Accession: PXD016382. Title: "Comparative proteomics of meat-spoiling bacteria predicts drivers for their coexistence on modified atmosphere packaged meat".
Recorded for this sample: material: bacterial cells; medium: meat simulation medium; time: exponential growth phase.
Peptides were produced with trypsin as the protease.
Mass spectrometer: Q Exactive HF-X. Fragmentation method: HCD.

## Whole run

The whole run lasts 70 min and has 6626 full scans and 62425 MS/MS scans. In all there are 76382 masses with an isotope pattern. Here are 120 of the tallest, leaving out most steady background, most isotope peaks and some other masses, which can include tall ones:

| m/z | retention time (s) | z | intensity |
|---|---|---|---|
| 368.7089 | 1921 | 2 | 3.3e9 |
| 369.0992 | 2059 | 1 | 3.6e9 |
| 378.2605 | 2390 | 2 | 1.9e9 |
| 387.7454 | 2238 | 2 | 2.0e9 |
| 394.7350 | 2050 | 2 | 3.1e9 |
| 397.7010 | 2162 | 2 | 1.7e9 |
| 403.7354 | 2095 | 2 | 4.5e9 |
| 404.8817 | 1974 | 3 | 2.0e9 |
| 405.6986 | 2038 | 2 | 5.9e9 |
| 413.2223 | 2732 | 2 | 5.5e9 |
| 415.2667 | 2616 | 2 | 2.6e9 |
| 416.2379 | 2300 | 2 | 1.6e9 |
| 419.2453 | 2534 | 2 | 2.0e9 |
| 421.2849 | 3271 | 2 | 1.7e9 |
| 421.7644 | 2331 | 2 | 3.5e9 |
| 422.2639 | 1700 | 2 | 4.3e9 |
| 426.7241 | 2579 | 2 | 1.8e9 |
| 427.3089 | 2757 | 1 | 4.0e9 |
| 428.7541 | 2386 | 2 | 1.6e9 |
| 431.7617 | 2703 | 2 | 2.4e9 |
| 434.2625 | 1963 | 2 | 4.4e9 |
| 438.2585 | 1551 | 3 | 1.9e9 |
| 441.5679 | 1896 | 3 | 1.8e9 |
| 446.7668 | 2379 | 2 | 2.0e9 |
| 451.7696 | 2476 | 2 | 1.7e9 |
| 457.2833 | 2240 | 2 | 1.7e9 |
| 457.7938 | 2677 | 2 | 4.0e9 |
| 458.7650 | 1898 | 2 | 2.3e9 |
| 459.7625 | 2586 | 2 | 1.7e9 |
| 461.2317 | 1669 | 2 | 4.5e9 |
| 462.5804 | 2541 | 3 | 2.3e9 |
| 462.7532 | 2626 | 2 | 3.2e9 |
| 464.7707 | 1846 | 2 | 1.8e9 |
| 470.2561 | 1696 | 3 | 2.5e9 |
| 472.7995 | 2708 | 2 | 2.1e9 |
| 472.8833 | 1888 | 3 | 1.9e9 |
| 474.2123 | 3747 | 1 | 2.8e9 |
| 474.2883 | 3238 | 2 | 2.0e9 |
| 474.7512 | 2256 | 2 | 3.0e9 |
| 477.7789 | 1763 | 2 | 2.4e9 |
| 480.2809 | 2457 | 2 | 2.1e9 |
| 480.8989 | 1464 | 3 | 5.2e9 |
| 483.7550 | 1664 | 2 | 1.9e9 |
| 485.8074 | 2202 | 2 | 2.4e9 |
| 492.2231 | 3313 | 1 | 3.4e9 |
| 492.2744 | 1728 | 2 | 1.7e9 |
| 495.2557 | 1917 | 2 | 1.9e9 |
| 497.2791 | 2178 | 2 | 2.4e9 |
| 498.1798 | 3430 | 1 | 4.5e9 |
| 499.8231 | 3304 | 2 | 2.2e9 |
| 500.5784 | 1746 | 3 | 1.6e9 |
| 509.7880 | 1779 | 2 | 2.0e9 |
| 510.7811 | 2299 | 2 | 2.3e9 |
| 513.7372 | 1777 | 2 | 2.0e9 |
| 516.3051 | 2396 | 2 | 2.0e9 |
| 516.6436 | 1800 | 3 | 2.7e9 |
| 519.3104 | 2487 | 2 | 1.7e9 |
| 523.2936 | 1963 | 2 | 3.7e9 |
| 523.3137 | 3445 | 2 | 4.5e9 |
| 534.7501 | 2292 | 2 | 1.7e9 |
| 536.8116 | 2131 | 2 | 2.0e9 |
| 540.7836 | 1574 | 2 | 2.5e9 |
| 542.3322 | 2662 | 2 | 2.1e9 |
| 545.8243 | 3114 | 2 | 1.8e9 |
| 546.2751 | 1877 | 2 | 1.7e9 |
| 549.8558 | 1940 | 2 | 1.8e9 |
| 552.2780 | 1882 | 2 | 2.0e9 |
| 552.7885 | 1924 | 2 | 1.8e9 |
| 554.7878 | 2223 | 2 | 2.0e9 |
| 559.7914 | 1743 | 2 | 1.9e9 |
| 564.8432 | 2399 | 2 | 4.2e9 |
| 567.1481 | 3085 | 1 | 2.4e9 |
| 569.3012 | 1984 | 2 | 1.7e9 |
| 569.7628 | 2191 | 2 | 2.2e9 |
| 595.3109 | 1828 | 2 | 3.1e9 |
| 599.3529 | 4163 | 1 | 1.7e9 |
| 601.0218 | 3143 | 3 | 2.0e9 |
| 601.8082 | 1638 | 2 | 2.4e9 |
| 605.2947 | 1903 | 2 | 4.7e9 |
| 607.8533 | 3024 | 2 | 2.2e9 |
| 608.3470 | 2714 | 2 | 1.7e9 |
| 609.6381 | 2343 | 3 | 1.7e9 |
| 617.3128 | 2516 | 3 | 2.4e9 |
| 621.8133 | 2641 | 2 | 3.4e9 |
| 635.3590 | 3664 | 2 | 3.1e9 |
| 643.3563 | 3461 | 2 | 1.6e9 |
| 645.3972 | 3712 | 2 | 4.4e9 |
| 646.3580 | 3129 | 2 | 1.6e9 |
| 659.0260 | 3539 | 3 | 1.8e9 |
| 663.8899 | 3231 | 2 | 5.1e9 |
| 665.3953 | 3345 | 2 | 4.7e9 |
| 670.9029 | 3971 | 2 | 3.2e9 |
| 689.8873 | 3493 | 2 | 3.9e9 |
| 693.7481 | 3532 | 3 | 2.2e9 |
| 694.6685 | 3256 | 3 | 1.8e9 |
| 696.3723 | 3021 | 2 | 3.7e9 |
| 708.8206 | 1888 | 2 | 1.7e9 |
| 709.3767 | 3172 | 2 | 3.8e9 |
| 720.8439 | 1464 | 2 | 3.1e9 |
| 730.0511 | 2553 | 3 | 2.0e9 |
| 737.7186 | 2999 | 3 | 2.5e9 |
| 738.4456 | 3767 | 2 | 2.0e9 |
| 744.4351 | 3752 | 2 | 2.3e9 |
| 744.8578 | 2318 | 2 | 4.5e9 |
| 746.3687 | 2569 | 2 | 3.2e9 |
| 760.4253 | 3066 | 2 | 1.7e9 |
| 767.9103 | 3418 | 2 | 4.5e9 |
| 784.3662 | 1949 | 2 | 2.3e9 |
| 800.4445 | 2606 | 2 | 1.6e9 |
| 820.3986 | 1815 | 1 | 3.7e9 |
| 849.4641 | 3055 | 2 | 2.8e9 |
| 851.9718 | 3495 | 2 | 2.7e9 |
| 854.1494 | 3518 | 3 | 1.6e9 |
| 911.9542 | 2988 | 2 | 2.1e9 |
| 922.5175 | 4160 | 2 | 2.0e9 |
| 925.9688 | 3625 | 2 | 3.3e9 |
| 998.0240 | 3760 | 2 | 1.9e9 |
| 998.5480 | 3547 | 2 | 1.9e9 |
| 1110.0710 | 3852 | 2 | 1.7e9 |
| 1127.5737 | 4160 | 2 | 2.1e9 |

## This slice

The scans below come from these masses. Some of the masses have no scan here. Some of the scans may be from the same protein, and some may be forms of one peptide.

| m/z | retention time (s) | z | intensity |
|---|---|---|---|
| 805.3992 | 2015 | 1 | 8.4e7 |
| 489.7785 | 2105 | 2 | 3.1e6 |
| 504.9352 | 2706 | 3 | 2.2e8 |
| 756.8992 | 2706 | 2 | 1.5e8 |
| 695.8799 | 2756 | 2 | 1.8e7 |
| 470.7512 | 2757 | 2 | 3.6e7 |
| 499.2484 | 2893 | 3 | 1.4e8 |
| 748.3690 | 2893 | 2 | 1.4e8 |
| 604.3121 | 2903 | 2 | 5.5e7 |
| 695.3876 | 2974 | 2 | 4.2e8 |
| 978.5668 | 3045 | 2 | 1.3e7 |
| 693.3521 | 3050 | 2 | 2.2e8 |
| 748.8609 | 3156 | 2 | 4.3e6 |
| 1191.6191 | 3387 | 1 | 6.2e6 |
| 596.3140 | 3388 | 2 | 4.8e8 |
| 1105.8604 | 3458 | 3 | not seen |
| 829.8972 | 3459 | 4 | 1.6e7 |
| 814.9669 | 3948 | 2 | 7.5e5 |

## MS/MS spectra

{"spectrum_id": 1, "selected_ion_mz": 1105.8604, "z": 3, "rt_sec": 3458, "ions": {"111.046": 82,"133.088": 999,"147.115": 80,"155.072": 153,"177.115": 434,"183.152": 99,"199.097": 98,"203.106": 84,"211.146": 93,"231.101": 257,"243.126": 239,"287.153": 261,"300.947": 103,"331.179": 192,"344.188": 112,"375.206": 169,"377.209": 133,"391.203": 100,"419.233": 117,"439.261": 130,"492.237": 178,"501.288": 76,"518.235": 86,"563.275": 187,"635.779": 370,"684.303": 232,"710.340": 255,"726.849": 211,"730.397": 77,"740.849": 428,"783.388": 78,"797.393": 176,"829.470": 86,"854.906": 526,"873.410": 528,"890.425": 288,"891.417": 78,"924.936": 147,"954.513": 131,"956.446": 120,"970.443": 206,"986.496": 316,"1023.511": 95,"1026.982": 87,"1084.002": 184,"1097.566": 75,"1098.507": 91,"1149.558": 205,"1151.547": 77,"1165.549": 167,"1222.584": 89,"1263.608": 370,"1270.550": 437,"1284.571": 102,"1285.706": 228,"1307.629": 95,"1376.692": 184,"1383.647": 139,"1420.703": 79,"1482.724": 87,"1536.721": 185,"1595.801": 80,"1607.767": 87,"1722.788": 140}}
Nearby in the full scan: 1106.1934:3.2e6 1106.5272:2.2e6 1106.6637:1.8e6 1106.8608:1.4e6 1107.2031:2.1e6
Assigned peaks: y1 at 147.12 | y3 at 377.21 | y4 at 492.24 | y5 at 563.28 | y6 at 710.34 | y7 at 873.41 | y8 at 986.50 | y9 at 1149.56 | y10 at 1263.61 | y11 at 1376.69 | y12 at 1536.72 | y13 at 1607.77 | y14 at 1722.79 | y17(2+) at 1023.51 | b2 at 231.10 | b3 at 344.19 | b9 at 1098.51 | b11 at 1270.55 | b11(2+) at 635.78 | b12(2+) at 684.30 | b13(2+) at 740.85 | b14(2+) at 797.39 | b15(2+) at 854.91 | b16(2+) at 890.43 | b17(2+) at 970.44 | b18(2+) at 1026.98 | b19(2+) at 1084.00 | b20(2+) at 1165.55 | y20-NH3(2+) at 1151.55 | a2 at 203.11 | internal PL-CO at 183.15 | internal PL at 211.15 | internal LNY at 391.20 | internal DPLL at 439.26
Top hit: TEIYSHEHTGDPLLDAC[+57.0215]LNYIYFADTEK, probability 99%

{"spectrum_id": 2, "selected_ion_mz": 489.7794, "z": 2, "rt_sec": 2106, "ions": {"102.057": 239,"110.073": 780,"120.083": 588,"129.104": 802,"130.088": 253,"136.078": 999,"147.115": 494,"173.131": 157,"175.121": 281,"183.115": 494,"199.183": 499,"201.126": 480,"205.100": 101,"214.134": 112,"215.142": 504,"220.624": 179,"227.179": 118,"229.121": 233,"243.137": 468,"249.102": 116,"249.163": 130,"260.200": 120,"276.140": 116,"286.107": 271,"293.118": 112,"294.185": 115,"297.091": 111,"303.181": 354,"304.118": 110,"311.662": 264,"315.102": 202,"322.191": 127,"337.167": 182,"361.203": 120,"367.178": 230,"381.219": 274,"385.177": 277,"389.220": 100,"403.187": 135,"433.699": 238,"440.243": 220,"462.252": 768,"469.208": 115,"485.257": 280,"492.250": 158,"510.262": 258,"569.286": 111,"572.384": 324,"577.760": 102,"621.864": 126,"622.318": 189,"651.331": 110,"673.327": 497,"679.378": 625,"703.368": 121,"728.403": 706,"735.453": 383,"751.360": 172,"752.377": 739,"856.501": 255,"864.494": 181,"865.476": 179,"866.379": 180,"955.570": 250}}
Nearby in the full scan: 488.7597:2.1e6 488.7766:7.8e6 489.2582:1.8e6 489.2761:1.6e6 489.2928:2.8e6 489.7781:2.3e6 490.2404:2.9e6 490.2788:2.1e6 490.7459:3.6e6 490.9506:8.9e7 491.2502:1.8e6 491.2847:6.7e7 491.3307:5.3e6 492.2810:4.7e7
Assigned peaks: y1 at 175.12 | y2 at 322.19 | y5 at 651.33 | y6 at 752.38 | b2 at 227.18 | a2 at 199.18 | Imm-F at 120.08
Top hit: IITNQSFR, probability 90%

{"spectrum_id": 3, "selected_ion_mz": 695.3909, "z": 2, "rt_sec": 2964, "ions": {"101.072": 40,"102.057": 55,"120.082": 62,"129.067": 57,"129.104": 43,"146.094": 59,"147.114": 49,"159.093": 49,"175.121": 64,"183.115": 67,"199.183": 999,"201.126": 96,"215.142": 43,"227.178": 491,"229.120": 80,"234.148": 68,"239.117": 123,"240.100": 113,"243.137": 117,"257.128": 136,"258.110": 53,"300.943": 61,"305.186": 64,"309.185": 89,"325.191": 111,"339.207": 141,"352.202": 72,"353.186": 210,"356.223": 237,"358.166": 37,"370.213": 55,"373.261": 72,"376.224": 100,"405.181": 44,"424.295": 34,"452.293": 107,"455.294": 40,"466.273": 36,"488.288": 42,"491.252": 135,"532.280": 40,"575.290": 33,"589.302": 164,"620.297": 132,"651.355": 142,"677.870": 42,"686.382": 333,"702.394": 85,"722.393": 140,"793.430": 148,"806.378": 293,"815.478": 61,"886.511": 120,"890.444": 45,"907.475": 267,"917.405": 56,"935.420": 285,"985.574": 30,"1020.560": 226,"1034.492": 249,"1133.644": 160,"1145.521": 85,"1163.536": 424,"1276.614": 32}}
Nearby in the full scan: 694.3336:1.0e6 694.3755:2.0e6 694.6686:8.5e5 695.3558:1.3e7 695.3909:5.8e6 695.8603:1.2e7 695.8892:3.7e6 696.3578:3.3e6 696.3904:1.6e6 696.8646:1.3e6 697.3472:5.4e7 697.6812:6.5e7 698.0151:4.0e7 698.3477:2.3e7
Assigned peaks: y1 at 175.12 | y3 at 373.26 | y4 at 488.29 | y5 at 651.36 | y6 at 722.39 | y7 at 793.43 | y8 at 907.48 | y9 at 1020.56 | y10 at 1133.64 | b2 at 257.13 | b3 at 370.21 | y8-NH3 at 890.44 | b2-H2O at 239.12 | b2-NH3 at 240.10 | b3-H2O at 352.20 | b3-NH3 at 353.19 | b4-NH3 at 466.27 | a1 at 101.07 | p-H2O(2+) at 686.38
Top hit: QQILNAAYDVVR, probability 99%
Further peaks fit a co-eluting peptide: LIEVEWEDAASK (2+), giving y1 at 147.11 | b2 at 227.18 | y2 at 234.15 | y3 at 305.19 | b3 at 356.22 | y4 at 376.22 | b4 at 455.29 | y5 at 491.25 | y6 at 620.30 | y7 at 806.38 | y8 at 935.42 | y9 at 1034.49 | y10 at 1163.54 | y11 at 1276.61

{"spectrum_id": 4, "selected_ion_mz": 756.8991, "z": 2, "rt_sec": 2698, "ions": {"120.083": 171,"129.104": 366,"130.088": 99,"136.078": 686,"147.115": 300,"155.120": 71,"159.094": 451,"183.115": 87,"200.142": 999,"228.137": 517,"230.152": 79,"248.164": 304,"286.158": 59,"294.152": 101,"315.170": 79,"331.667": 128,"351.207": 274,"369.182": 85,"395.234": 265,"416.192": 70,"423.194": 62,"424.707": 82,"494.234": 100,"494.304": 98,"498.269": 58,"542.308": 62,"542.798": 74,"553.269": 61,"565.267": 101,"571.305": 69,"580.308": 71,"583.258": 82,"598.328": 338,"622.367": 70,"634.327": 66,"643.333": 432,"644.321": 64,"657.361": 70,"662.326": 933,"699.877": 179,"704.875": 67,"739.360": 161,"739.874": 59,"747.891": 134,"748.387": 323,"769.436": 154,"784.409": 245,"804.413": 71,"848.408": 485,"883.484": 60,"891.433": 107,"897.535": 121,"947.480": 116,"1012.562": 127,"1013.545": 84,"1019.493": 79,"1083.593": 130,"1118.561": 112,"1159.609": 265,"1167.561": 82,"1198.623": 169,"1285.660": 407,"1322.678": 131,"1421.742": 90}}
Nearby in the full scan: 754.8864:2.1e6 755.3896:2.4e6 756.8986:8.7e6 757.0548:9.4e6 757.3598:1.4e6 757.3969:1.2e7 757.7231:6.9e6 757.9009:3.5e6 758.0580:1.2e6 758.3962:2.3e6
Assigned peaks: y1 at 147.12 | y2 at 248.16 | y3 at 395.23 | y4 at 494.30 | y5 at 622.37 | y6 at 769.44 | y7 at 897.54 | y8 at 1012.56 | y9 at 1083.59 | y9(2+) at 542.31 | y10 at 1198.62 | y11 at 1285.66 | y11(2+) at 643.33 | y12(2+) at 699.88 | b2 at 228.14 | b3 at 315.17 | b8 at 891.43 | b9 at 1019.49 | b10 at 1118.56 | y1-H2O at 129.10 | y1-NH3 at 130.09 | y2-H2O at 230.15 | y8-NH3(2+) at 498.27 | y11-H2O(2+) at 634.33 | a2 at 200.14 | p-H2O(2+) at 747.89 | p-NH3(2+) at 748.39 | Imm-F at 120.08
Top hit: NLSDADKFQVFTK, probability 99%
Further peaks fit a co-eluting peptide: KIATQDVTSSAGYVWPAAEM[+15.9949]K (3+), giving y2 at 294.15 | y3 at 423.19 | y4 at 494.23 | b6 at 657.36 | y6 at 662.33 | y7 at 848.41 | y8 at 947.48 | b12 at 1159.61 | y10 at 1167.56 | b13 at 1322.68 | b14 at 1421.74

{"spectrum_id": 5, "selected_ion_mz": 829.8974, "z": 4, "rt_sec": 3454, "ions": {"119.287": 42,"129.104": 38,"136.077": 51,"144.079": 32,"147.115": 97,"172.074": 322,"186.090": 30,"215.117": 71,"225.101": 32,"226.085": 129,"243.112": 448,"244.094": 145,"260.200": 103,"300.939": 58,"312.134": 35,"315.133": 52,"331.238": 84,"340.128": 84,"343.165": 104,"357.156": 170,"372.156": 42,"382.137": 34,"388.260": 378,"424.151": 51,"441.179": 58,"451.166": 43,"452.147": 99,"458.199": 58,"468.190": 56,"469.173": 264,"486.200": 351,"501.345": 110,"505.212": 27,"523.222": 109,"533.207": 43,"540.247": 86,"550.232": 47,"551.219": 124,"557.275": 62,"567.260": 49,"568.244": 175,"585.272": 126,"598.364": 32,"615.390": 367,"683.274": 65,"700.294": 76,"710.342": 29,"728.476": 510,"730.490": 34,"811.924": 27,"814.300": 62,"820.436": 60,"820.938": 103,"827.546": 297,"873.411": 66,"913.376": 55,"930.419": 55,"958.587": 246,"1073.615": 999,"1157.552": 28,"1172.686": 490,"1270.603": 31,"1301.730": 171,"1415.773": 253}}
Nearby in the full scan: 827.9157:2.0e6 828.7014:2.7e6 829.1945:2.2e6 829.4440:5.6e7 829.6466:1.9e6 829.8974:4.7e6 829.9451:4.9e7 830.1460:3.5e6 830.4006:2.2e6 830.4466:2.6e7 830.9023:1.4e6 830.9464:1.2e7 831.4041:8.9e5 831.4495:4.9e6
Assigned peaks: none made
Top hit: no reliable match

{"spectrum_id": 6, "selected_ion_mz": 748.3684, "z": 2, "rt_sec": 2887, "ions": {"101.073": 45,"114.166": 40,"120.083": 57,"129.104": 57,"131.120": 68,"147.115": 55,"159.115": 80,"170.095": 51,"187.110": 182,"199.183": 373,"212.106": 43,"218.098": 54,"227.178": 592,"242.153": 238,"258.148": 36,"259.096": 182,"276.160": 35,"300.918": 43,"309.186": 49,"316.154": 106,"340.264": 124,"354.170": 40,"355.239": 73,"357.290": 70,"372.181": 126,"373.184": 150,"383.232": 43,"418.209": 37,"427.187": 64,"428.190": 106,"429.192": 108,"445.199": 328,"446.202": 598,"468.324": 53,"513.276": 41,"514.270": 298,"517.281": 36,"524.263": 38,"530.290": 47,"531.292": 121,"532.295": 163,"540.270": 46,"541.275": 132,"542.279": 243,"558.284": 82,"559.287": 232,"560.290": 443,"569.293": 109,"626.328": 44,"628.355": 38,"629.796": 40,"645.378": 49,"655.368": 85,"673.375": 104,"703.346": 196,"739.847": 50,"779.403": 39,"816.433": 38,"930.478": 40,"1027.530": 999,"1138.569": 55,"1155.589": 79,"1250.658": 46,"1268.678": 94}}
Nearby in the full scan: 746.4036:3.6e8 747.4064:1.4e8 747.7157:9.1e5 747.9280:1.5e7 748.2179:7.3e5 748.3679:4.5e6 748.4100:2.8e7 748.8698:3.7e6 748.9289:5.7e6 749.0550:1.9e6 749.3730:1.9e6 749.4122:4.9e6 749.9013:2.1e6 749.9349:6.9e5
Assigned peaks: y1 at 147.12 | y2 at 276.16 | y6 at 779.40 | y2-H2O at 258.15 | y9-H2O(2+) at 559.29 | a2 at 218.10 | p-NH3(2+) at 739.85 | Imm-F at 120.08
Top hit: NMDDLKNELFEK, probability 90%

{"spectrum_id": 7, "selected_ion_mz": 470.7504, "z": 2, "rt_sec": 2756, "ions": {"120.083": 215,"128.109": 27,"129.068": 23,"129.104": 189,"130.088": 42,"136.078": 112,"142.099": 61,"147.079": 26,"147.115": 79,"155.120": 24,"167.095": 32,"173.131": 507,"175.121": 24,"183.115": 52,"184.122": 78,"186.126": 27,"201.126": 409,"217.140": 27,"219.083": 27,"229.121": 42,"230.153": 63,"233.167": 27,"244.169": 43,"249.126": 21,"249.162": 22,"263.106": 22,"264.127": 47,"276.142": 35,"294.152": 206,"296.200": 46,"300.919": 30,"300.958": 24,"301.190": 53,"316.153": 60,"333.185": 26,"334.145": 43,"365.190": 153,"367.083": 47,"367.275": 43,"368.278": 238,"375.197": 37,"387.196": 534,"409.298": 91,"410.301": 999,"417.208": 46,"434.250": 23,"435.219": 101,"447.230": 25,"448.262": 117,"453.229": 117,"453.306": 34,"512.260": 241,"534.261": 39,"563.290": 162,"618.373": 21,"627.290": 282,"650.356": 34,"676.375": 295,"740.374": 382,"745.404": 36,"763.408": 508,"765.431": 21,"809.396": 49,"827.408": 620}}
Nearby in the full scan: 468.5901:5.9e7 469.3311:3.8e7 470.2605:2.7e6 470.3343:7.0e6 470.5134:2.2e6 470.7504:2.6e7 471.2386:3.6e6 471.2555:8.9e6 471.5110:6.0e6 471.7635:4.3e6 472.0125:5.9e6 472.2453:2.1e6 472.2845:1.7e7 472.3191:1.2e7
Assigned peaks: y1 at 147.12 | y2 at 294.15 | y3 at 365.19 | y4 at 512.26 | y5 at 627.29 | y6 at 740.37 | y7 at 827.41 | b2 at 201.13 | y1-H2O at 129.10 | y1-NH3 at 130.09 | y2-CH4SO at 230.15 | y2-H2O at 276.14 | y3-CH4SO at 301.19 | y4-CH4SO at 448.26 | y5-CH4SO at 563.29 | y6-CH4SO at 676.38 | y7-CH4SO at 763.41 | y7-H2O at 809.40 | b2-H2O at 183.12 | b3-H2O at 296.20 | a2 at 173.13 | internal AM[+15.9949] at 219.08 | internal LD at 229.12 | internal DF at 263.11 | internal SLD at 316.15 | internal DFA at 334.15 | internal LDFA at 447.23 | Imm-F at 120.08
Top hit: ISLDFAM[+15.9949]K, probability 99%

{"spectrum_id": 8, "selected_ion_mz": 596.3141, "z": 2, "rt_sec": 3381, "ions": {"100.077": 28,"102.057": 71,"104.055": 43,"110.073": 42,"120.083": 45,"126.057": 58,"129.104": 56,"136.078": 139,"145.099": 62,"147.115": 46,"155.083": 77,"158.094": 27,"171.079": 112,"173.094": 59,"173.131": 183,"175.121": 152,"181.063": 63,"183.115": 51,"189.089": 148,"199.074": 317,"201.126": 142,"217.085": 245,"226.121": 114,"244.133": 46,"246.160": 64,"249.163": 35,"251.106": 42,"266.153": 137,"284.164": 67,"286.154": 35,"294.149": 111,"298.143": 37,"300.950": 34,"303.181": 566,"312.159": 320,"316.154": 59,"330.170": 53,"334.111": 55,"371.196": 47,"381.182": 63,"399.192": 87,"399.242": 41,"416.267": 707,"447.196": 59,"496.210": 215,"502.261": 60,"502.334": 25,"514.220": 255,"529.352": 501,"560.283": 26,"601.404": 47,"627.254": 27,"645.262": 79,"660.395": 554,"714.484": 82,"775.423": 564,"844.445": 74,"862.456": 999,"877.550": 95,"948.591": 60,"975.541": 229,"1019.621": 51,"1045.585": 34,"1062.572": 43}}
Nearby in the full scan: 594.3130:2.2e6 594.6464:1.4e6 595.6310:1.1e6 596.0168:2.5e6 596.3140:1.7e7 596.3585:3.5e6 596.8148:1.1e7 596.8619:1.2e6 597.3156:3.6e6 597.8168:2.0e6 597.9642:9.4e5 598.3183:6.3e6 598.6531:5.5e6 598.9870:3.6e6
Assigned peaks: y1 at 175.12 | y2 at 246.16 | y3 at 303.18 | y4 at 416.27 | y5 at 529.35 | y6 at 660.40 | y7 at 775.42 | y8 at 862.46 | y9 at 975.54 | y10 at 1062.57 | b2 at 217.09 | b3 at 330.17 | y1-NH3 at 158.09 | y3-NH3 at 286.15 | y4-NH3 at 399.24 | y8-H2O at 844.45 | b2-H2O at 199.07 | b3-H2O at 312.16 | b4-H2O at 399.19 | b5-H2O at 514.22 | b6-H2O at 645.26 | a1 at 102.06 | a2 at 189.09 | internal SL-CO at 173.13 | internal SL-H2O at 183.12 | internal SL at 201.13 | internal LSD-H2O at 298.14 | internal LSD at 316.15 | internal SDM at 334.11 | internal LSDM at 447.20 | Imm-M at 104.06
Top hit: ESLSDMILGAR, probability 99%
Further peaks fit a co-eluting peptide: ATAAYLVEIIK (2+), giving y1 at 147.12 | b2 at 173.09 | b3 at 244.13 | y5 at 601.40 | y6 at 714.48 | y7 at 877.55 | y8 at 948.59 | y9 at 1019.62

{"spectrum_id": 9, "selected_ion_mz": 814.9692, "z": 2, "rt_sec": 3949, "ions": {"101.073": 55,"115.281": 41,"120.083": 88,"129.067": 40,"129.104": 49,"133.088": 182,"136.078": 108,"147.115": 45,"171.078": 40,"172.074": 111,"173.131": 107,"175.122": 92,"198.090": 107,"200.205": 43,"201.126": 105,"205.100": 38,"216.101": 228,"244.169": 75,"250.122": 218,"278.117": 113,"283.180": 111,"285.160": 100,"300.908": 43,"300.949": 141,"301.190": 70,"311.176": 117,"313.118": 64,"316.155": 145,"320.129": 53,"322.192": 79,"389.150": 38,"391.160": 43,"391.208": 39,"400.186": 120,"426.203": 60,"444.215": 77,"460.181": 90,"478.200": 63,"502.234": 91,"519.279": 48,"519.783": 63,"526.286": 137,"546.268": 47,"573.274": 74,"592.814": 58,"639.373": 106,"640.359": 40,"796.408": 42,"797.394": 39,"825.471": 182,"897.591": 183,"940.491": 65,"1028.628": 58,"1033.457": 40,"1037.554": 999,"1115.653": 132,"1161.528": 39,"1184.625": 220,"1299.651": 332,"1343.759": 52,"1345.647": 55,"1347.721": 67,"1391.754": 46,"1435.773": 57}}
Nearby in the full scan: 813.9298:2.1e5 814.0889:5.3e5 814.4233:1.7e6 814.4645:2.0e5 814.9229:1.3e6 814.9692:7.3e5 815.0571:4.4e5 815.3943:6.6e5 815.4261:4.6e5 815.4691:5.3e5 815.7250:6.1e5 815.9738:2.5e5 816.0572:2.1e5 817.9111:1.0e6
Assigned peaks: y1 at 147.12 | y8 at 897.59 | y9 at 1028.63 | y10 at 1115.65 | y12 at 1343.76 | b2 at 172.07 | b3 at 285.16 | b4 at 400.19 | y1-H2O at 129.10 | b10-NH3 at 1037.55 | internal DLS at 316.16
Top hit: NGLDLSMPLLNTLVK via the M+1 peak, probability 99%

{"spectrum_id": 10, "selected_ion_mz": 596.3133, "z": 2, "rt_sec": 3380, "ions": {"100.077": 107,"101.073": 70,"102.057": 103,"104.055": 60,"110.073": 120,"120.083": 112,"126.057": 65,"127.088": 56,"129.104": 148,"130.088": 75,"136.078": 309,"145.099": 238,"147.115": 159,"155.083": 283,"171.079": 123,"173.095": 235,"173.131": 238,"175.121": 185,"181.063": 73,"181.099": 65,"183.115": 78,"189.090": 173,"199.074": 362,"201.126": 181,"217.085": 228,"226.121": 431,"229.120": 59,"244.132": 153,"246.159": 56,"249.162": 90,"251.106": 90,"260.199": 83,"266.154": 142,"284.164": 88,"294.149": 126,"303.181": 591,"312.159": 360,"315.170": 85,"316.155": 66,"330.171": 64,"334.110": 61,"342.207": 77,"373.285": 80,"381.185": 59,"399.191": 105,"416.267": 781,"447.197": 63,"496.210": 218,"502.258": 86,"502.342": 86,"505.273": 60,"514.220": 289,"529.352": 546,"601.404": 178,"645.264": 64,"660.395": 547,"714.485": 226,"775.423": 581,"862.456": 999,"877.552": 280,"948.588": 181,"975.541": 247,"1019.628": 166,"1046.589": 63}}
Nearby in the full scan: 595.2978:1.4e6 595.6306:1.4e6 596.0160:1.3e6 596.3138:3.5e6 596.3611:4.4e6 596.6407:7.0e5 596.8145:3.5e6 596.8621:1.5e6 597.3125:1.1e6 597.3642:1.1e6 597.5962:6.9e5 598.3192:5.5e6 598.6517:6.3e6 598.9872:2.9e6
Same precursor as scan 8 and at about the same time. Recurring here: that scan's y2, y3, y4, y5, y6, y7, y8 and y9.
Assigned peaks: y1 at 175.12 | y2 at 246.16 | y3 at 303.18 | y4 at 416.27 | y5 at 529.35 | y6 at 660.40 | y7 at 775.42 | y8 at 862.46 | y9 at 975.54 | b2 at 217.09 | b3 at 330.17 | b2-H2O at 199.07 | b3-H2O at 312.16 | b4-H2O at 399.19 | b5-H2O at 514.22 | b6-H2O at 645.26 | a1 at 102.06 | a2 at 189.09 | internal SL-CO at 173.13 | internal SL-H2O at 183.12 | internal SL at 201.13 | internal LSD at 316.16 | internal SDM at 334.11 | internal LSDM at 447.20 | Imm-M at 104.06
Top hit: ESLSDMILGAR, probability 99%
Further peaks fit a co-eluting peptide: ATAAYLVEIIK (2+), giving y1 at 147.12 | b2 at 173.10 | b3 at 244.13 | y2 at 260.20 | b4 at 315.17 | y3 at 373.29 | y6 at 714.49 | y7 at 877.55 | y8 at 948.59 | y9 at 1019.63

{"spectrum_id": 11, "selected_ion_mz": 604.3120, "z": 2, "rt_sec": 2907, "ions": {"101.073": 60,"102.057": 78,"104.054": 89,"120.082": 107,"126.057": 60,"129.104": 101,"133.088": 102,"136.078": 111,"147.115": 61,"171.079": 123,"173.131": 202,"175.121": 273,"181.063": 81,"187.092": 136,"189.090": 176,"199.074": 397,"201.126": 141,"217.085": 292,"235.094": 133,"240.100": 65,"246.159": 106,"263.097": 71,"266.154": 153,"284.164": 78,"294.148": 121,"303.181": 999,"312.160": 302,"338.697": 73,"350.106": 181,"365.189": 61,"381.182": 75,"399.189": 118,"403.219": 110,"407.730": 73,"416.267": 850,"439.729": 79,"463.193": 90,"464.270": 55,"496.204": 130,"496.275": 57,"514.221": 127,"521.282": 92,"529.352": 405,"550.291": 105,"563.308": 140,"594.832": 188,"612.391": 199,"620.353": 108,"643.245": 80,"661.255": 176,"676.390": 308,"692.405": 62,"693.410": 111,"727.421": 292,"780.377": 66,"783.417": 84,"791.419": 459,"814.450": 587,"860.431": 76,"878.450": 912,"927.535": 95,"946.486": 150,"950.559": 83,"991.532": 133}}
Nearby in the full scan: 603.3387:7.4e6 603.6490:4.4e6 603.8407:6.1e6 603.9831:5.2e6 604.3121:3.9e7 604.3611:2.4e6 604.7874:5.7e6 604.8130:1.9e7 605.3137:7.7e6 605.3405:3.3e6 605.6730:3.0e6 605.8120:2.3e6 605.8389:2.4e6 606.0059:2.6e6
Compared with scan 8, this peptide measures about 16.00 Da heavier. Recurring here: that scan's b2, y1, y2, y3, y4 and y5. Shifted by that mass: that scan's y6 to 676.39, y7 to 791.42, y8 to 878.45, y9 to 991.53.
Assigned peaks: y1 at 175.12 | y2 at 246.16 | y3 at 303.18 | y4 at 416.27 | y5 at 529.35 | y6 at 676.39 | y6(2+) at 338.70 | y7 at 791.42 | y8 at 878.45 | y8(2+) at 439.73 | y9 at 991.53 | y9(2+) at 496.28 | b2 at 217.09 | y6-CH4SO at 612.39 | y7-CH4SO at 727.42 | y8-CH4SO at 814.45 | y8-CH4SO(2+) at 407.73 | y9-CH4SO at 927.54 | y9-CH4SO(2+) at 464.27 | b2-H2O at 199.07 | b3-H2O at 312.16 | b4-H2O at 399.19 | b5-H2O at 514.22 | b6-H2O at 661.26 | a1 at 102.06 | a2 at 189.09 | internal SL-CO at 173.13 | internal SL at 201.13 | internal SDM[+15.9949] at 350.11 | internal LSDM[+15.9949] at 463.19 | Imm-M at 104.05
Top hit: ESLSDM[+15.9949]ILGAR, probability 99%

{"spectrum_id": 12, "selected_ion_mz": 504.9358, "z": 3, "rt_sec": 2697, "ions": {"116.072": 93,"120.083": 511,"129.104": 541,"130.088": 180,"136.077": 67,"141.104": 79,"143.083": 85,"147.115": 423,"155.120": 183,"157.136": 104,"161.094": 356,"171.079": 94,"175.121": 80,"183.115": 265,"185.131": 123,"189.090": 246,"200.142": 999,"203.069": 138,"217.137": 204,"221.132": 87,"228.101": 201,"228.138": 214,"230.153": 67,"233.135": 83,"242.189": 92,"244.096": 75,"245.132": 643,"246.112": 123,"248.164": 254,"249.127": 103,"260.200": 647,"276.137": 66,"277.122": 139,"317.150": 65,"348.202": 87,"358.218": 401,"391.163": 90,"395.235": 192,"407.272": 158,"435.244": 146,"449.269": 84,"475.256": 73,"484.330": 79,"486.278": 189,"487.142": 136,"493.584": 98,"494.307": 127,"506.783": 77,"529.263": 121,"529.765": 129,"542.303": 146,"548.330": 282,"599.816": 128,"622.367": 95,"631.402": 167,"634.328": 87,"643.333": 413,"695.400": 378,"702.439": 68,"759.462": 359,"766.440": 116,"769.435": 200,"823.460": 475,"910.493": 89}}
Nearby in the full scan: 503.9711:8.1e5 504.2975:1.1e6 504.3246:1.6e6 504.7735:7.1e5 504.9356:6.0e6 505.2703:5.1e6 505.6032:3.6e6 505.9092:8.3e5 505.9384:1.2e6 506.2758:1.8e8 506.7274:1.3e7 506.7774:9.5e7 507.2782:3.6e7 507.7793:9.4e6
Same neutral mass as scan 4, at another charge and at about the same time. Shared peaks include that scan's y1, y2, y3, y4, y5, y6, y9(2+) and y11(2+).
Assigned peaks: y1 at 147.12 | y2 at 248.16 | y3 at 395.24 | y4 at 494.31 | y5 at 622.37 | y6 at 769.44 | y7(2+) at 449.27 | y8(2+) at 506.78 | y9(2+) at 542.30 | y10(2+) at 599.82 | y11(2+) at 643.33 | b2 at 228.14 | y1-H2O at 129.10 | y1-NH3 at 130.09 | y2-H2O at 230.15 | y2-NH3(2+) at 116.07 | y11-H2O(2+) at 634.33 | a2 at 200.14 | Imm-F at 120.08
Top hit: NLSDADKFQVFTK, probability 99%

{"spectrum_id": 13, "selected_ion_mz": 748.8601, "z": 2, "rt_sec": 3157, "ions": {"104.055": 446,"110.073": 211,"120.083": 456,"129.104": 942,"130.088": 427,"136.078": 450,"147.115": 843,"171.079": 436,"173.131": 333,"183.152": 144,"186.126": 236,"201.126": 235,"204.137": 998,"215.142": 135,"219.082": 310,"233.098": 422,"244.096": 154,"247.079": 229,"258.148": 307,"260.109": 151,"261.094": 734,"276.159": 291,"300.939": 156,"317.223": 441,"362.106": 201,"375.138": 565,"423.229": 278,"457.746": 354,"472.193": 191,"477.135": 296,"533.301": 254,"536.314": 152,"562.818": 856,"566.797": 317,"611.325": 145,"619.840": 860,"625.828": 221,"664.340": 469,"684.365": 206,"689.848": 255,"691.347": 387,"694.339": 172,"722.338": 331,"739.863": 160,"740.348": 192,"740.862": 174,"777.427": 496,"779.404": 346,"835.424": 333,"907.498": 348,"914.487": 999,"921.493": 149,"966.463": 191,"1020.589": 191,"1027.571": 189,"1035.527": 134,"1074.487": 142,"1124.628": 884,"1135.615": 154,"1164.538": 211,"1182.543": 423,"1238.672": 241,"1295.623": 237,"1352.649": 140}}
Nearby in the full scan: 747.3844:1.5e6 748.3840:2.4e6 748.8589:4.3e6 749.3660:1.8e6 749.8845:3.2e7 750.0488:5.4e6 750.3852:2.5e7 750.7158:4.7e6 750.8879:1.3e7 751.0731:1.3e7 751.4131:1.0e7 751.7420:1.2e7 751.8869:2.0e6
Against scan 6, the neutral mass is about 0.98 Da heavier. The peaks in common include scan 6's y1, y2 and y6.
Assigned peaks: y1 at 147.12 | y2 at 276.16 | y3 at 423.23 | y4 at 536.31 | y6 at 779.40 | y7 at 907.50 | y8 at 1020.59 | y9 at 1135.62 | y10(2+) at 625.83 | y11(2+) at 691.35 | b2 at 247.08 | b3 at 362.11 | b4 at 477.14 | b9 at 1074.49 | y1-H2O at 129.10 | y1-NH3 at 130.09 | y2-H2O at 258.15 | a2 at 219.08 | p-H2O(2+) at 739.86 | p-NH3(2+) at 740.35 | Imm-M at 104.06 | Imm-F at 120.08
Top hit: N[+0.9840]MDDLKNELFEK, probability 99%

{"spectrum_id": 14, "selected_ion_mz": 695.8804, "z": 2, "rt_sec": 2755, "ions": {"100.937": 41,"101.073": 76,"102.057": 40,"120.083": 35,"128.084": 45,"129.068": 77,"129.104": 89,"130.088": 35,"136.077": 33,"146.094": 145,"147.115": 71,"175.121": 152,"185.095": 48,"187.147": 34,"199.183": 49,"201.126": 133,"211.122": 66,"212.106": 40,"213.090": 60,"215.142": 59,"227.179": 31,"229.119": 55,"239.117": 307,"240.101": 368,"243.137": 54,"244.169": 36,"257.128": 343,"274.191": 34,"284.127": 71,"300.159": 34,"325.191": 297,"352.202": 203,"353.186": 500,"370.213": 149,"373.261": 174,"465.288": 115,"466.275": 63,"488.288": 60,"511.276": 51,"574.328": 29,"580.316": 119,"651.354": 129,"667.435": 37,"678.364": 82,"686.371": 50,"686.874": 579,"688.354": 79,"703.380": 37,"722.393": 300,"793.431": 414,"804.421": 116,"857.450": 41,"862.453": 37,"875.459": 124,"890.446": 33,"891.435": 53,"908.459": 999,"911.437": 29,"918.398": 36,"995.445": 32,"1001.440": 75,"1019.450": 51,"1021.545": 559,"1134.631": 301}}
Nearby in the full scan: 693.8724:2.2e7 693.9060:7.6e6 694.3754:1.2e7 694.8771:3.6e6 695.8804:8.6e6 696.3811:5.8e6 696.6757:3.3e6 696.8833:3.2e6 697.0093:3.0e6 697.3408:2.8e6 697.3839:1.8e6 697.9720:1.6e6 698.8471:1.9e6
Relative to scan 3, the neutral mass is about 0.98 Da heavier. Recurring here: that scan's b2, b3, y1, y3, y4, y5, y6 and y7. Moved by the same mass: that scan's y8 to 908.46, y9 to 1021.55, y10 to 1134.63.
Assigned peaks: y1 at 175.12 | y2 at 274.19 | y3 at 373.26 | y4 at 488.29 | y5 at 651.35 | y6 at 722.39 | y7 at 793.43 | y8 at 908.46 | y9 at 1021.55 | y9(2+) at 511.28 | y10 at 1134.63 | b2 at 257.13 | b3 at 370.21 | y8-H2O at 890.45 | y8-NH3 at 891.44 | b2-H2O at 239.12 | b2-NH3 at 240.10 | b3-H2O at 352.20 | b3-NH3 at 353.19 | b4-H2O at 465.29 | b4-NH3 at 466.28 | b5-H2O at 580.32 | a1 at 101.07 | p-H2O(2+) at 686.87 | internal IL-CO at 199.18 | internal IL at 227.18 | internal LN[+0.9840]A at 300.16 | Imm-Y at 136.08
Top hit: QQILN[+0.9840]AAYDVVR, probability 99%

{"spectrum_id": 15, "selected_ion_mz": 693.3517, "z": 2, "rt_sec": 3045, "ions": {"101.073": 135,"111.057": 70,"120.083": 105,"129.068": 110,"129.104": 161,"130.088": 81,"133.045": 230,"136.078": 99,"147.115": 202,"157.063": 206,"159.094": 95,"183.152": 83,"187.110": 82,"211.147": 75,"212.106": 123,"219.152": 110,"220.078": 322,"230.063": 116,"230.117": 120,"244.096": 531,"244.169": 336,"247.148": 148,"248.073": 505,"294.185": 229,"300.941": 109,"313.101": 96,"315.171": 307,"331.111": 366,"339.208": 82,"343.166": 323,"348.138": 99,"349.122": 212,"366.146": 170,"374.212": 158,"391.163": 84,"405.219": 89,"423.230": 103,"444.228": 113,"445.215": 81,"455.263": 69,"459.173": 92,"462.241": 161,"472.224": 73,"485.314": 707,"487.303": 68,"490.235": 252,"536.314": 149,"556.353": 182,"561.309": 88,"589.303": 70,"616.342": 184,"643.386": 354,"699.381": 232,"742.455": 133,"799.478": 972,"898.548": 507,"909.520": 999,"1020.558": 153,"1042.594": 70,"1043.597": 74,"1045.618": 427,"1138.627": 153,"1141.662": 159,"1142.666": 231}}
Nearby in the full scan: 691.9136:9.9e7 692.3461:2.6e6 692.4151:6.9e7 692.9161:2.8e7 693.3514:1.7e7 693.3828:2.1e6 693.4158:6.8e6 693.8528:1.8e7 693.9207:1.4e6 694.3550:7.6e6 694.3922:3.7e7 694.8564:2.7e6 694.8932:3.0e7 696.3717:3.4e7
Assigned peaks: y1 at 147.12 | y2 at 294.19 | y3 at 423.23 | y4 at 536.31 | y5 at 699.38 | y7 at 909.52 | y7(2+) at 455.26 | y9 at 1138.63 | b2 at 248.07 | b3 at 349.12 | y1-H2O at 129.10 | y1-NH3 at 130.09 | y3-H2O at 405.22 | y8-NH3 at 1020.56 | y9-NH3(2+) at 561.31 | b2-H2O at 230.06 | b3-H2O at 331.11 | b4-H2O at 459.17 | a1 at 133.05 | a2 at 220.08 | internal QPI at 339.21 | internal PIY at 374.21 | internal PIYLE at 616.34 | Imm-Q at 101.07 | Imm-F at 120.08 | Imm-Y at 136.08
Top hit: C[+57.0215]STQPIYLEFK, probability 99%

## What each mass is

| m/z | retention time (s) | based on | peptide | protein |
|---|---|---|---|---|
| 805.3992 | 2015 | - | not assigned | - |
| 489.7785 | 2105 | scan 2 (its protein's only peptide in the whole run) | IITNQSFR | dgt (rests on one peptide) |
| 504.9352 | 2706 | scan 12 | NLSDADKFQVFTK | TetR/AcrR family transcriptional regulator (A0AAW9JSY9) |
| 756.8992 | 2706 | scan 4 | NLSDADKFQVFTK | TetR/AcrR family transcriptional regulator (A0AAW9JSY9) |
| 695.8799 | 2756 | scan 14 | QQILN[+0.9840]AAYDVVR | TetR/AcrR family transcriptional regulator (A0AAW9JSY9) |
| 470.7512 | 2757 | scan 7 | ISLDFAM[+15.9949]K | TetR/AcrR family transcriptional regulator (A0AAW9JSY9) |
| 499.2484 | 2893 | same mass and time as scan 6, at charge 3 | NMDDLKNELFEK | TetR/AcrR family transcriptional regulator (A0AAW9JSY9) |
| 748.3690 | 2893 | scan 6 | NMDDLKNELFEK | TetR/AcrR family transcriptional regulator (A0AAW9JSY9) |
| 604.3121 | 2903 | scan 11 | ESLSDM[+15.9949]ILGAR | TetR/AcrR family transcriptional regulator (A0AAW9JSY9) |
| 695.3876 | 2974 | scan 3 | QQILNAAYDVVR | TetR/AcrR family transcriptional regulator (A0AAW9JSY9) |
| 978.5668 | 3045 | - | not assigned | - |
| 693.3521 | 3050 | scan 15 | C[+57.0215]STQPIYLEFK | TetR/AcrR family transcriptional regulator (A0AAW9JSY9) |
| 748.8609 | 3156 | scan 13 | N[+0.9840]MDDLKNELFEK | TetR/AcrR family transcriptional regulator (A0AAW9JSY9) |
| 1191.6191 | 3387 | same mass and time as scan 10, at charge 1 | ESLSDMILGAR | TetR/AcrR family transcriptional regulator (A0AAW9JSY9) |
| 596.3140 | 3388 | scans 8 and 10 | ESLSDMILGAR | TetR/AcrR family transcriptional regulator (A0AAW9JSY9) |
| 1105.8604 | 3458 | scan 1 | TEIYSHEHTGDPLLDAC[+57.0215]LNYIYFADTEK | TetR/AcrR family transcriptional regulator (A0AAW9JSY9) |
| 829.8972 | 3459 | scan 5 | not assigned | - |
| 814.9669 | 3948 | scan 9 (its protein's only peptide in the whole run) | NGLDLSMPLLNTLVK via the M+1 peak | dgt (rests on one peptide) |

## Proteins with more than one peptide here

- Scans 1, 3, 4, 6, 7, 8, 10, 11, 12, 13, 14 and 15: 7 peptides of TetR/AcrR family transcriptional regulator (RAK27_08255, A0AAW9JSY9). These scans cover residues 10-21, 39-61, 68-95, 115-122, 132-144 and 174-184 of its 187 residues.
- Scans 2 and 9: 2 peptides of DNTP triphosphohydrolase (dgt, A0AAW9JTW3). These scans cover residues 37-44 and 180-194 of its 463 residues.